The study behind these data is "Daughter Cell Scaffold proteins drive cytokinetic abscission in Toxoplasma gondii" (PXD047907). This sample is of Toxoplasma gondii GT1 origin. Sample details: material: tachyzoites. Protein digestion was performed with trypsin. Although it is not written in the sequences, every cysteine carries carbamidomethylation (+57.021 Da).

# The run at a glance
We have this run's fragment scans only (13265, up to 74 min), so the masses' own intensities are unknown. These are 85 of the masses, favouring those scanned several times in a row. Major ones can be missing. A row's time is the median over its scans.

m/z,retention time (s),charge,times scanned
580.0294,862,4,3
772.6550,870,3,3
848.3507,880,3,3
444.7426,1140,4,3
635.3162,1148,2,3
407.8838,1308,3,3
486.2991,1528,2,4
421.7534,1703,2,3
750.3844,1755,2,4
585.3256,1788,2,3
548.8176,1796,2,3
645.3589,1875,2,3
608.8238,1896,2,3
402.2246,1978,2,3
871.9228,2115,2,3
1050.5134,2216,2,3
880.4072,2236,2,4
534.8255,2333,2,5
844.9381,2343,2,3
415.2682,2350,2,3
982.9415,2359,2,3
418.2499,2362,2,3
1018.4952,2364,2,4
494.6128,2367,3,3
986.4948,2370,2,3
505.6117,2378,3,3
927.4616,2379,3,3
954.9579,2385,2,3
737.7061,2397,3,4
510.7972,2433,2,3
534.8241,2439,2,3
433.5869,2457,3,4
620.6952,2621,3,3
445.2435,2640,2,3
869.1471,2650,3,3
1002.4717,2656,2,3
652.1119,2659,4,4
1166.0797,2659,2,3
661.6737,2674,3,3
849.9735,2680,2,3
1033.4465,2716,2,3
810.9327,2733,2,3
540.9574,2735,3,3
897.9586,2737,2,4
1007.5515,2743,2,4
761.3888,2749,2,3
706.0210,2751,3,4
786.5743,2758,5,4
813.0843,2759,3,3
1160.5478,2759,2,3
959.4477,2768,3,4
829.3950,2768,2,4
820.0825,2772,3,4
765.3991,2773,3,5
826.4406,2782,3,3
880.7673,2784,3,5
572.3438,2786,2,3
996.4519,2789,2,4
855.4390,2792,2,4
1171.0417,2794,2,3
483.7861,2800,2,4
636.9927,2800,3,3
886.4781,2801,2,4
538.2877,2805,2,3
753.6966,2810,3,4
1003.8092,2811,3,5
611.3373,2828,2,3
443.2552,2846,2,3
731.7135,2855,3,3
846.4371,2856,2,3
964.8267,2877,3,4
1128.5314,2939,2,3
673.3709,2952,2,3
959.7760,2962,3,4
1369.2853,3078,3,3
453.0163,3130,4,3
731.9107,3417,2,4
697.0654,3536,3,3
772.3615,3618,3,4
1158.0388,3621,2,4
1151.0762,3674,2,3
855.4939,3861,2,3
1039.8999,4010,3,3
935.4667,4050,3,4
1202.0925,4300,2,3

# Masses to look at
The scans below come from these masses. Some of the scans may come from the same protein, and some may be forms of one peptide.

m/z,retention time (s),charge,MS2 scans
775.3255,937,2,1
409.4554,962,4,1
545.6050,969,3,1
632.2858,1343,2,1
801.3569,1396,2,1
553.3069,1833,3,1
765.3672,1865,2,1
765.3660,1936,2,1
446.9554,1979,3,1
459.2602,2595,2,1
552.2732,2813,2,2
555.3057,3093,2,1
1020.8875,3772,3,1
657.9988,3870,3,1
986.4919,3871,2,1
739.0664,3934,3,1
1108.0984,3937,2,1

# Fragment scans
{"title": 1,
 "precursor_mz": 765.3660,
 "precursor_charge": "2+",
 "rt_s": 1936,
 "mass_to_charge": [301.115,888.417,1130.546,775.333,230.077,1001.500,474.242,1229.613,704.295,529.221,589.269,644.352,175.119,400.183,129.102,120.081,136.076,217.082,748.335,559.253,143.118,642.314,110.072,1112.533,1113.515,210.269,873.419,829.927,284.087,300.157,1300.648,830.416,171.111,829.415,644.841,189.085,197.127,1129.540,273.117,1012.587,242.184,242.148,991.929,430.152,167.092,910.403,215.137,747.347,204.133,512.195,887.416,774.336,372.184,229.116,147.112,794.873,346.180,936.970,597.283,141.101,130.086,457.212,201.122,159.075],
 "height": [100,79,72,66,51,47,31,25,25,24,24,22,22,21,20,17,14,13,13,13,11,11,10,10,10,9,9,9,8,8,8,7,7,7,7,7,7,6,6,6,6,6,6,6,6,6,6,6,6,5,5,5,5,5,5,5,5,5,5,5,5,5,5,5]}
Best match: no confident match

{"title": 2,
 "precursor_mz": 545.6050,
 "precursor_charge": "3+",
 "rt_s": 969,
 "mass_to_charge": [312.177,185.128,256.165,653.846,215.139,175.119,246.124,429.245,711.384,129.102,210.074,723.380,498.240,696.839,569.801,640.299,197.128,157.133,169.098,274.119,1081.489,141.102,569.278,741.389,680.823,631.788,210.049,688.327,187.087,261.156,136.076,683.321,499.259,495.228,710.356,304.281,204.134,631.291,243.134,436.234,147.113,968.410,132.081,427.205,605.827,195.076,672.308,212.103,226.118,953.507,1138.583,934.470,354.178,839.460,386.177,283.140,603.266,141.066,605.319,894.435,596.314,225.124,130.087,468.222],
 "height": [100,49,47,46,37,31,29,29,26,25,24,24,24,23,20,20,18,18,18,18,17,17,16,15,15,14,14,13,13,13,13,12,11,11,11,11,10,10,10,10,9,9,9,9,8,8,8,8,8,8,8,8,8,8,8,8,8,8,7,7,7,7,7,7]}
Best match: ELINRDPNNAADHR
Confidence in the match: 99%
Other candidates: none
Source protein: Corepressor complex CRC230 (TGGT1_305340, S7VWG3)
Matched peaks: 175.119 y1 | 215.139 a2 | 225.124 b2-H2O | 243.134 b2 | 312.177 y2 | 386.177 internal-NRD | 427.205 y3 | 468.222 internal-PNNAA | 498.240 y4 | 499.259 internal-INRD | 569.278 y5 | 631.291 y11-H2O 2+ | 631.788 y11-NH3 2+ | 640.299 y11 2+ | 683.321 y6 | 688.327 y12-NH3 2+ | 696.839 y12 2+ | 723.380 b6-H2O | 741.389 b6 | 934.470 b8-H2O

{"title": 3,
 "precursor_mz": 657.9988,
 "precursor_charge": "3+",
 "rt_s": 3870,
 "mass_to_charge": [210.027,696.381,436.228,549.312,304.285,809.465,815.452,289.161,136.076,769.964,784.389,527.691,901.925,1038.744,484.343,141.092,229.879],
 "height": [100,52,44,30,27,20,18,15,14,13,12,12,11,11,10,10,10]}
Best match: ENSQEVLSEFLFIFGGR
Confidence in the match: 90%
Other candidates: none
Source protein: Corepressor complex CRC230 (TGGT1_305340, S7VWG3)
Matched peaks: 289.161 y3 | 436.228 y4 | 549.312 y5 | 696.381 y6 | 809.465 y7

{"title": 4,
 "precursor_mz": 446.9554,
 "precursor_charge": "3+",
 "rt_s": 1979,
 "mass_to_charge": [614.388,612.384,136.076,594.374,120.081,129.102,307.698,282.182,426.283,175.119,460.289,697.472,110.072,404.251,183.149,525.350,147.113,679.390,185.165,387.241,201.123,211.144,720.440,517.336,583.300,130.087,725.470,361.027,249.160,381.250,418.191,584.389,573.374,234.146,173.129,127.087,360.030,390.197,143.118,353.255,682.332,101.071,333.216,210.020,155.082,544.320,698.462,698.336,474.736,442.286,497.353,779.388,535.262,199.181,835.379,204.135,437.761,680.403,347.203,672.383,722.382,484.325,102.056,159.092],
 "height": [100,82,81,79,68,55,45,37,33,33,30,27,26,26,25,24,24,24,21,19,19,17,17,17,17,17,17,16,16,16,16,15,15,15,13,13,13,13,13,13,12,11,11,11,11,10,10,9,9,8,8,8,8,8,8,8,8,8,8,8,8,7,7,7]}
Best match: RVVAVSIPLAVSK
Confidence in the match: 99%
Other candidates: none
Source protein: Corepressor complex CRC230 (TGGT1_305340, S7VWG3)
Matched peaks: 120.081 b2-NH3 2+ | 129.102 y1-H2O | 130.087 y1-NH3 | 147.113 y1 | 173.129 internal-SI-CO | 183.149 internal-IP-CO | 201.123 internal-SI | 211.144 internal-IP | 234.146 y2 | 282.182 internal-PLA | 307.698 y6 2+ | 333.216 y3 | 381.250 internal-PLAV | 404.251 y4 | 426.283 b4 | 497.353 a5 | 517.336 y5 | 525.350 b5 | 584.389 a6 | 594.374 b6-H2O | 612.384 b6 | 614.388 y6 | 697.472 a7 | 725.470 b7

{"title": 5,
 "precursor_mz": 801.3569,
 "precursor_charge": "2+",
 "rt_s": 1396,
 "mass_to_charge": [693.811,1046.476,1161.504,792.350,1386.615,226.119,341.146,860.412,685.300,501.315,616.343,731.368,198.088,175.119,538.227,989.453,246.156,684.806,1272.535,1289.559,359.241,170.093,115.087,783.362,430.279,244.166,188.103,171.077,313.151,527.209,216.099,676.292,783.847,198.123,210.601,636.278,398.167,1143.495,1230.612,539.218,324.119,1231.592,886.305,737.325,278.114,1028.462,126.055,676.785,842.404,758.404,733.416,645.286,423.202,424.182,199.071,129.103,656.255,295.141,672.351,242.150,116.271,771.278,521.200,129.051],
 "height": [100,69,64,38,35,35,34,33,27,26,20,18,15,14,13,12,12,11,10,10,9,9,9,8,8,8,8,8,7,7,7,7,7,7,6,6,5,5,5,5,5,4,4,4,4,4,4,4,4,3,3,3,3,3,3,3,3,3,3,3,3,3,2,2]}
Best match: QSPQDGEEDDAALAR
Confidence in the match: 99%
Other candidates: none
Source protein: Uncharacterized protein (TGGT1_287170, S7UP90)
Matched peaks: 175.119 y1 | 188.103 a2 | 198.088 b2-H2O | 198.123 internal-PQ-CO | 199.071 b2-NH3 | 216.099 b2 | 226.119 internal-PQ | 246.156 y2 | 295.141 b3-H2O | 313.151 b3 | 341.146 internal-PQD | 359.241 y3 | 398.167 internal-PQDG | 423.202 b4-H2O | 424.182 b4-NH3 | 430.279 y4 | 501.315 y5 | 527.209 internal-PQDGE | 538.227 b5-H2O | 616.343 y6 | 636.278 y12-H2O 2+ | 645.286 y12 2+ | 656.255 internal-PQDGEE | 684.806 y13-H2O 2+ | 685.300 y13-NH3 2+ | 693.811 y13 2+ | 731.368 y7 | 737.325 y14 2+ | 792.350 parent-H2O 2+ | 842.404 y8-H2O | 860.412 y8 | 989.453 y9 | 1028.462 y10-H2O | 1046.476 y10 | 1143.495 y11-H2O | 1161.504 y11 | 1272.535 y12-NH3 | 1289.559 y12 | 1386.615 y13

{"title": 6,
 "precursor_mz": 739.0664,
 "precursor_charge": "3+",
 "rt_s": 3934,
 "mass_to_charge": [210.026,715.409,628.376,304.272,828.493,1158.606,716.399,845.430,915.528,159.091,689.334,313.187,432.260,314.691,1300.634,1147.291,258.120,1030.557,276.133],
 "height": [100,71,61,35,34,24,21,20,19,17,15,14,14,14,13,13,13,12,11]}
Best match: WAFGAIAQLVENSLSPVVASR
Confidence in the match: 90%
Other candidates: none
Source protein: Corepressor complex CRC230 (TGGT1_305340, S7VWG3)
Matched peaks: 159.091 imm W | 258.120 b2 | 276.133 internal-AFG | 313.187 internal-IAQ | 314.691 y6 2+ | 432.260 y4 | 628.376 y6 | 715.409 y7 | 828.493 y8 | 845.430 b8 | 915.528 y9 | 1158.606 y11

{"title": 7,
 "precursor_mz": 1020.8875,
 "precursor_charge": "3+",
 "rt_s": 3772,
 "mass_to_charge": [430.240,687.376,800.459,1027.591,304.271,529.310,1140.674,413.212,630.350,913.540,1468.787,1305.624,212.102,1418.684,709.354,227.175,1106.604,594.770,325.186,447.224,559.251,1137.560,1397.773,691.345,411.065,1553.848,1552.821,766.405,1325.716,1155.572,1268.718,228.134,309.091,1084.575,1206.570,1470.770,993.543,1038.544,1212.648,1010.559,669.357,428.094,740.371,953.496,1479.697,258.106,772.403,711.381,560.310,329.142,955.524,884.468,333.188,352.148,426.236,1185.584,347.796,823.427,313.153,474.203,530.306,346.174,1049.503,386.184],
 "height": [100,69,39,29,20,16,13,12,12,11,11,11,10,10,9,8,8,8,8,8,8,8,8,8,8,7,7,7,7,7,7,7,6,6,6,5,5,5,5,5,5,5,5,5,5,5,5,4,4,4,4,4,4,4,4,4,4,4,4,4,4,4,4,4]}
Best match: LLMSYTPFTTPNLLAEQINLLGTVPGTR
Confidence in the match: 99%
Other candidates: none
Source protein: Corepressor complex CRC230 (TGGT1_305340, S7VWG3)
Matched peaks: 212.102 internal-PN | 227.175 b2 | 228.134 internal-NL | 258.106 internal-EQ | 325.186 internal-PNL | 329.142 internal-AEQ | 333.188 y3 | 346.174 internal-TPF | 352.148 internal-SYT | 413.212 y4-NH3 | 426.236 internal-TPNL | 430.240 y4 | 447.224 internal-TPFT | 529.310 y5 | 630.350 y6 | 669.357 y7-H2O | 687.376 y7 | 691.345 b6-H2O | 709.354 b6 | 800.459 y8 | 913.540 y9 | 953.496 b8 | 1010.559 y10-NH3 | 1027.591 y10 | 1137.560 b10-H2O | 1140.674 y11 | 1155.572 b10 | 1268.718 y12 | 1397.773 y13 | 1468.787 y14

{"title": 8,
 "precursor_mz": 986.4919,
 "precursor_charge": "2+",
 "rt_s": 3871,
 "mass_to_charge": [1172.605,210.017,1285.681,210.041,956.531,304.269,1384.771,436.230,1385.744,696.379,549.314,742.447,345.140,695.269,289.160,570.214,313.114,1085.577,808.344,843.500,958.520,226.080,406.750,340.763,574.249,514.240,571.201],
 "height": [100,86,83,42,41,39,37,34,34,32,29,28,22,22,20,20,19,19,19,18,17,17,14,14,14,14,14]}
The same neutral mass as scan 3, at another charge and at about the same time. The peaks in common include scan 3's y3, y4, y5 and y6.
Best match: ENSQEVLSEFLFIFGGR
Confidence in the match: 99%
Other candidates: none
Source protein: Corepressor complex CRC230 (TGGT1_305340, S7VWG3)
Matched peaks: 226.080 b2-H2O | 289.160 y3 | 313.114 b3-H2O | 345.140 internal-SQE | 436.230 y4 | 549.314 y5 | 570.214 b5-H2O | 571.201 b5-NH3 | 696.379 y6 | 956.531 y8 | 1085.577 y9 | 1172.605 y10 | 1285.681 y11 | 1384.771 y12

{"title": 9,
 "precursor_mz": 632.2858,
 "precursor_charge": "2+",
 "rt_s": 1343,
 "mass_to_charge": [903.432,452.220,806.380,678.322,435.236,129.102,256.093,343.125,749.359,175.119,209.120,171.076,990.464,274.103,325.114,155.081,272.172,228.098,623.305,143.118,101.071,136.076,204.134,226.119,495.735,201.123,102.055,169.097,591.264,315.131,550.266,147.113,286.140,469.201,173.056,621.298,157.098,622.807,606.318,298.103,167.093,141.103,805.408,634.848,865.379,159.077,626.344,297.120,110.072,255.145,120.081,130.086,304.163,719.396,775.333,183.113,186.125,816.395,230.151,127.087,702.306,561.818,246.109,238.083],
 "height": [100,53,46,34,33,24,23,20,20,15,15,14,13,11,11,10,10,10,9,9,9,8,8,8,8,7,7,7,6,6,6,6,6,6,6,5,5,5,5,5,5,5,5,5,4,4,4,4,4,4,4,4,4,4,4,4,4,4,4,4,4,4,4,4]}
Best match: DGTSPGAGADYPR
Confidence in the match: 99%
Other candidates: none
Source protein: Corepressor complex CRC230 (TGGT1_305340, S7VWG3)
Matched peaks: 127.087 internal-PG-CO | 136.076 imm Y | 155.081 internal-PG | 159.077 internal-GT | 173.056 b2 | 175.119 y1 | 226.119 internal-PGA | 246.109 a3 | 255.145 y2-NH3 | 256.093 b3-H2O | 272.172 y2 | 274.103 b3 | 286.140 internal-TSP | 315.131 internal-AGAD | 343.125 b4-H2O | 435.236 y3 | 452.220 y9 2+ | 469.201 internal-PGAGAD | 495.735 y10 2+ | 550.266 y4 | 621.298 y5 | 678.322 y6 | 749.359 y7 | 806.380 y8 | 903.432 y9 | 990.464 y10

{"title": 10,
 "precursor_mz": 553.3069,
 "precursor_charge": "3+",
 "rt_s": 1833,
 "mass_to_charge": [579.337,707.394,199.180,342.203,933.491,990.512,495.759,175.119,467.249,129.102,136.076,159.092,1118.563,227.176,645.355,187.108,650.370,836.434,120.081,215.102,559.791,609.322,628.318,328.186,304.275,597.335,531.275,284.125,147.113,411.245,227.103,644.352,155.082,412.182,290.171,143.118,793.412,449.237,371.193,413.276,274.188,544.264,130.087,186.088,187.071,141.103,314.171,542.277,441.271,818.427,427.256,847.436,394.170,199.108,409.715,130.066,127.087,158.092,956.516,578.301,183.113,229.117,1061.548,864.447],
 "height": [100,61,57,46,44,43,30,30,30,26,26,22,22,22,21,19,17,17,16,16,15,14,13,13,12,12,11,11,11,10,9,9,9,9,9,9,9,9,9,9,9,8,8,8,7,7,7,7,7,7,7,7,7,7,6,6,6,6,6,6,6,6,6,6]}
Best match: ILDVVGAGPEGAPAHVR
Confidence in the match: 99%
Other candidates: none
Source protein: Corepressor complex CRC230 (TGGT1_305340, S7VWG3)
Matched peaks: 127.087 internal-GP-CO | 155.082 internal-GP | 158.092 y1-NH3 | 175.119 y1 | 186.088 internal-GAG | 187.071 internal-EG | 187.108 internal-DV-CO | 199.108 internal-PE-CO | 199.180 a2 | 215.102 internal-DV | 227.103 internal-PE | 227.176 b2 | 229.117 internal-LD | 274.188 y2 | 284.125 internal-GPE | 290.171 y5 2+ | 314.171 internal-DVV | 328.186 internal-LDV | 342.203 b3 | 371.193 internal-DVVG | 409.715 y8-H2O 2+ | 411.245 y3 | 413.276 a4 | 427.256 internal-LDVV | 441.271 b4 | 467.249 y9 2+ | 495.759 y10 2+ | 531.275 y11 2+ | 559.791 y12 2+ | 579.337 y5 | 609.322 y13 2+ | 650.370 y6 | 707.394 y7 | 818.427 y8-H2O | 836.434 y8 | 933.491 y9 | 990.512 y10 | 1061.548 y11 | 1118.563 y12

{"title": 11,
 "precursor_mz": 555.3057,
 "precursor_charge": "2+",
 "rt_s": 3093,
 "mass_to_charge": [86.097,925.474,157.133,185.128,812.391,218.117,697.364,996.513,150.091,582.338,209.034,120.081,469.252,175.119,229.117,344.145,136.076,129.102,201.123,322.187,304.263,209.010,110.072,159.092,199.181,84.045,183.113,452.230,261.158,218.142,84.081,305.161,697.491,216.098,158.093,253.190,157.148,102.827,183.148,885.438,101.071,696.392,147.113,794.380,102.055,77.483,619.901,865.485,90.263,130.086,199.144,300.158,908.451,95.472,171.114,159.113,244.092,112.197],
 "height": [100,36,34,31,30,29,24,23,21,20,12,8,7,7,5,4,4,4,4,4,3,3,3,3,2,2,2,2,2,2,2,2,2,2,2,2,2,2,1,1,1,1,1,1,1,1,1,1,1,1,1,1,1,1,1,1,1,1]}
Best match: IALDDLFFR
Confidence in the match: 99%
Other candidates: none
Source protein: Actin-like protein ALP4 (TGGT1_221410, S7W089)
Matched peaks: 86.097 imm L/I | 120.081 imm F | 157.133 a2 | 158.093 y1-NH3 | 175.119 y1 | 185.128 b2 | 201.123 internal-LD-CO | 229.117 internal-LD | 261.158 internal-LF | 305.161 y2-NH3 | 322.187 y2 | 344.145 internal-LDD | 452.230 y3-NH3 | 469.252 y3 | 582.338 y4 | 697.364 y5 | 794.380 y6-H2O | 812.391 y6 | 908.451 y7-NH3 | 925.474 y7 | 996.513 y8

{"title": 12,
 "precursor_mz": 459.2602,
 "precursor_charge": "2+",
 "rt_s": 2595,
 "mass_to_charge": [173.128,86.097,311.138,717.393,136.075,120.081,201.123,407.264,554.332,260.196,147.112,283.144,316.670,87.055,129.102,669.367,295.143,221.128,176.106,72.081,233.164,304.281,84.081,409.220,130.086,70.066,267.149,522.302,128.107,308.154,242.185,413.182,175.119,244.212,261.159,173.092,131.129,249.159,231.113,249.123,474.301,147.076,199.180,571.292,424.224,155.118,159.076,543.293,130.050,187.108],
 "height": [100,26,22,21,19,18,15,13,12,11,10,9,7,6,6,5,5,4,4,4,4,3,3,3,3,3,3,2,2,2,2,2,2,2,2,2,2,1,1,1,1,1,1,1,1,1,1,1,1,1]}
Best match: SLYFFLK
Confidence in the match: 99%
Other candidates: none
Source protein: Corepressor complex CRC230 (TGGT1_305340, S7VWG3)
Matched peaks: 84.081 imm K-NH3 | 86.097 imm L/I | 120.081 imm F | 129.102 y1-H2O | 130.086 y1-NH3 | 136.075 imm Y | 147.112 y1 | 173.128 a2 | 201.123 b2 | 233.164 internal-FL-CO | 242.185 y2-H2O | 260.196 y2 | 261.159 internal-FL | 267.149 internal-FF-CO | 283.144 internal-YF-CO | 295.143 internal-FF | 311.138 internal-YF | 407.264 y3 | 424.224 internal-LYF | 554.332 y4 | 571.292 internal-LYFF | 717.393 y5

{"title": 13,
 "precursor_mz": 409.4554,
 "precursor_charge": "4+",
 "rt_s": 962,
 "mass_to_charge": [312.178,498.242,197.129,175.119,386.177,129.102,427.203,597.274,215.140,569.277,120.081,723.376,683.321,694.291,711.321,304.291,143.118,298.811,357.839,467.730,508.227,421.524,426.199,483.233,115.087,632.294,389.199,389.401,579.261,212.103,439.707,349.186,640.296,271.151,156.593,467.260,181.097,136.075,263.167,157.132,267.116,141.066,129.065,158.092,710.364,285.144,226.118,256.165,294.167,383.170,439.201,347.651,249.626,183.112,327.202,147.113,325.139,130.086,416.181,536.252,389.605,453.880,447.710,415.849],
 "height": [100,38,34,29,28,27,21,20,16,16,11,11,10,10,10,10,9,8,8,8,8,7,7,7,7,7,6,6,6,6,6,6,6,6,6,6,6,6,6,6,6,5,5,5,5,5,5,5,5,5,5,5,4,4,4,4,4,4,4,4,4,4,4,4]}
The same neutral mass as scan 2, at another charge and at about the same time. Recurring here: that scan's y1, y2, y3, y4, y5, y6 and y11 2+.
Best match: ELINRDPNNAADHR
Confidence in the match: 99%
Other candidates: none
Source protein: Corepressor complex CRC230 (TGGT1_305340, S7VWG3)
Matched peaks: 156.593 y2 2+ | 158.092 y1-NH3 | 175.119 y1 | 212.103 internal-PN | 215.140 a2 | 249.626 y4 2+ | 271.151 internal-NR | 285.144 y5 2+ | 294.167 y2-H2O | 298.811 y8 3+ | 312.178 y2 | 386.177 internal-NRD | 427.203 y3 | 439.201 y8-NH3 2+ | 447.710 y8 2+ | 483.233 internal-NRDP | 498.242 y4 | 569.277 y5 | 640.296 y11 2+ | 683.321 y6 | 723.376 b6-H2O

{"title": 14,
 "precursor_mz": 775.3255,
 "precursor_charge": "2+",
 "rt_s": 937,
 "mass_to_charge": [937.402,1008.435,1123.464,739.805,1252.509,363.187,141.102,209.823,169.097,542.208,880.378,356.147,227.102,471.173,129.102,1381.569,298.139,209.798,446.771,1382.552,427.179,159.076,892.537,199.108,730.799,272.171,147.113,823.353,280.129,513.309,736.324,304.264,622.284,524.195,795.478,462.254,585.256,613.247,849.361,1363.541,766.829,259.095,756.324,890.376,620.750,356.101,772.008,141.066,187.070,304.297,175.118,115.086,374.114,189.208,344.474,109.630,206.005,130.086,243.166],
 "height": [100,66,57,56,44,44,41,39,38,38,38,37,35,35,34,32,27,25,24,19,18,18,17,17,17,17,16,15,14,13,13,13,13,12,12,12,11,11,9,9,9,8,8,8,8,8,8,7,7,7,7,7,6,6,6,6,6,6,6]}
Best match: APEEDAGGSNCVSEK
Confidence in the match: 99%
Other candidates: none
Source protein: Corepressor complex CRC230 (TGGT1_305340, S7VWG3)
Matched peaks: 129.102 y1-H2O | 130.086 y1-NH3 | 141.102 a2 | 147.113 y1 | 159.076 internal-DA-CO | 169.097 b2 | 187.070 internal-DA | 199.108 internal-PE-CO | 227.102 internal-PE | 280.129 b3-H2O | 298.139 b3 | 356.147 internal-PEE | 363.187 y3 | 427.179 b4 | 462.254 y4 | 471.173 internal-PEED | 524.195 b5-H2O | 542.208 b5 | 613.247 b6 | 622.284 y5 | 730.799 y14-H2O 2+ | 736.324 y6 | 739.805 y14 2+ | 823.353 y7 | 880.378 y8 | 937.402 y9 | 1008.435 y10 | 1123.464 y11 | 1252.509 y12 | 1363.541 y13-H2O

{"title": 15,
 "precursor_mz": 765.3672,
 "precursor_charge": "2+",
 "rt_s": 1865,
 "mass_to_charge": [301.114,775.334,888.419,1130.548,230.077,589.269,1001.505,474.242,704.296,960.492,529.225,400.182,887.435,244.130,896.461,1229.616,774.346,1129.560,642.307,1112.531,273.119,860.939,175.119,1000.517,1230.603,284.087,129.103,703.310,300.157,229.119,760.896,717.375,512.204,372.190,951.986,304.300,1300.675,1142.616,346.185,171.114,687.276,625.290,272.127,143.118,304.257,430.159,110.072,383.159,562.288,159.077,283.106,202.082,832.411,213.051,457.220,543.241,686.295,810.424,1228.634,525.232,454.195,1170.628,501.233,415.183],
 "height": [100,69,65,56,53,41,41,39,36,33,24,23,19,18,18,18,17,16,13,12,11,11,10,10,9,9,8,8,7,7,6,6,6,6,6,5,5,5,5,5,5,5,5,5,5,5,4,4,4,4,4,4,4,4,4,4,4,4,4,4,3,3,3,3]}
Best match: NDAVEIIANDQGNR at M+1
Confidence in the match: 90%
Other candidates: none
Source protein: Heat shock protein HSP70 (TGGT1_273760, A0A125YP12)
Matched peaks: 143.118 internal-AV-CO | 171.114 internal-AV | 175.119 y1 | 202.082 a2 | 213.051 b2-NH3 | 229.119 internal-VE | 230.077 b2 | 273.119 a3 | 283.106 b3-H2O | 284.087 b3-NH3 | 300.157 internal-AVE | 301.114 b3 | 346.185 y3 | 372.190 a4 | 383.159 b4-NH3 | 400.182 b4 | 415.183 internal-DAVE | 457.220 y4-NH3 | 474.242 y4 | 501.233 a5 | 529.225 b5 | 589.269 y5 | 642.307 b6 | 703.310 y6 | 774.346 y7 | 887.435 y8 | 1000.517 y9 | 1112.531 y10-NH3 | 1129.560 y10 | 1228.634 y11

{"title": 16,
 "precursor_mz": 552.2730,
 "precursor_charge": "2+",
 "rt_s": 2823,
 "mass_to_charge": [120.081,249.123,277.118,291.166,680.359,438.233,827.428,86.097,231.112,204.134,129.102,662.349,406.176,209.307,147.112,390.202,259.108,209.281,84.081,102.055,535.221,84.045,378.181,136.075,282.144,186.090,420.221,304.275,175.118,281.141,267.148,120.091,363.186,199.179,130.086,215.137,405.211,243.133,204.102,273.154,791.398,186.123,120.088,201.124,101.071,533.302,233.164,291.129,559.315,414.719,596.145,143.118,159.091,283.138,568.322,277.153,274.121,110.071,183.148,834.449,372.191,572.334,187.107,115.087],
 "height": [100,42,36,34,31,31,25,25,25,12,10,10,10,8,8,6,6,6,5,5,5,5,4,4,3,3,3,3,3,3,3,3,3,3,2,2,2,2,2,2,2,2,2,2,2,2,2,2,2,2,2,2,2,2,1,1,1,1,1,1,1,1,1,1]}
Best match: EFFELFSGK
Confidence in the match: 99%
Other candidates: none
Source protein: diphthine methyl ester synthase (TGGT1_249920, A0A125YLL8)
Matched peaks: 84.045 imm E-H2O | 84.081 imm K-NH3 | 86.097 imm L/I | 102.055 a1 | 120.081 imm F | 129.102 y1-H2O | 130.086 y1-NH3 | 147.112 y1 | 186.123 y2-H2O | 187.107 y2-NH3 | 204.134 y2 | 215.137 internal-EL-CO | 243.133 internal-EL | 249.123 a2 | 259.108 b2-H2O | 273.154 y3-H2O | 277.118 b2 | 291.166 y3 | 372.191 internal-FEL-H2O | 390.202 internal-FEL | 405.211 y7-H2O 2+ | 406.176 b3-H2O | 420.221 y4-H2O | 438.233 y4 | 533.302 y5-H2O | 535.221 b4-H2O | 662.349 y6-H2O | 680.359 y6 | 827.428 y7

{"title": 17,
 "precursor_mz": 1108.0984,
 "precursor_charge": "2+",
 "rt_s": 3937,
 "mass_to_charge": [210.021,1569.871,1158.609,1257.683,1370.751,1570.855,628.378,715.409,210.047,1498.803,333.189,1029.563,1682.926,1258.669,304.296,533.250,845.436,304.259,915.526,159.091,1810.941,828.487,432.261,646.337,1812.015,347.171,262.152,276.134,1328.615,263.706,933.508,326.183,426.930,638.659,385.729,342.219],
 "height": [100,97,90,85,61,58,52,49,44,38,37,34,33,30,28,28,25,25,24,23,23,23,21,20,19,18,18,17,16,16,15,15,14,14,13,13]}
The same neutral mass as scan 6, in a different charge state and at about the same time. The peaks in common include that scan's b8, y4, y6, y7, y8, y9 and y11.
Best match: WAFGAIAQLVENSLSPVVASR
Confidence in the match: 99%
Other candidates: none
Source protein: Corepressor complex CRC230 (TGGT1_305340, S7VWG3)
Matched peaks: 159.091 imm W | 262.152 y2 | 276.134 internal-AFG | 333.189 y3 | 347.171 internal-AFGA | 432.261 y4 | 533.250 b5 | 628.378 y6 | 646.337 b6 | 715.409 y7 | 828.487 y8 | 845.436 b8 | 915.526 y9 | 1029.563 y10 | 1158.609 y11 | 1257.683 y12 | 1370.751 y13 | 1498.803 y14 | 1569.871 y15 | 1682.926 y16

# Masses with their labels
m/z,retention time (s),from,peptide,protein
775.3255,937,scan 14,APEEDAGGSNCVSEK,Corepressor complex CRC230 (S7VWG3)
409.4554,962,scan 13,ELINRDPNNAADHR,Corepressor complex CRC230 (S7VWG3)
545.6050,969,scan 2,ELINRDPNNAADHR,Corepressor complex CRC230 (S7VWG3)
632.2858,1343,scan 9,DGTSPGAGADYPR,Corepressor complex CRC230 (S7VWG3)
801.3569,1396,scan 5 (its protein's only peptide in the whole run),QSPQDGEEDDAALAR,Uncharacterized protein (S7UP90) (rests on one peptide)
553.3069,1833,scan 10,ILDVVGAGPEGAPAHVR,Corepressor complex CRC230 (S7VWG3)
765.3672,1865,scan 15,NDAVEIIANDQGNR at M+1,Heat shock protein HSP70 (A0A125YP12)
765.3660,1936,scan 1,not assigned,-
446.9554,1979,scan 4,RVVAVSIPLAVSK,Corepressor complex CRC230 (S7VWG3)
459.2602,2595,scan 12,SLYFFLK,Corepressor complex CRC230 (S7VWG3)
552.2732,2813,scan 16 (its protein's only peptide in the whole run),EFFELFSGK,diphthine methyl ester synthase (A0A125YLL8) (rests on one peptide)
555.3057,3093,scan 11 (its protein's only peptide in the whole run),IALDDLFFR,Actin-like protein ALP4 (S7W089) (rests on one peptide)
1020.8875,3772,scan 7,LLMSYTPFTTPNLLAEQINLLGTVPGTR,Corepressor complex CRC230 (S7VWG3)
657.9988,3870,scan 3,ENSQEVLSEFLFIFGGR,Corepressor complex CRC230 (S7VWG3)
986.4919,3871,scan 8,ENSQEVLSEFLFIFGGR,Corepressor complex CRC230 (S7VWG3)
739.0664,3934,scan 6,WAFGAIAQLVENSLSPVVASR,Corepressor complex CRC230 (S7VWG3)
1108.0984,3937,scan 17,WAFGAIAQLVENSLSPVVASR,Corepressor complex CRC230 (S7VWG3)

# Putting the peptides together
- Scans 2, 3, 4, 6, 7, 8, 9, 10, 12, 13, 14 and 17: 9 peptides of Corepressor complex CRC230 (TGGT1_305340, S7VWG3). These scans cover residues 32-46, 134-146, 734-750, 840-856, 1092-1112, 1220-1233, 1238-1265, 1377-1389 and 1560-1566 of its 1916 residues.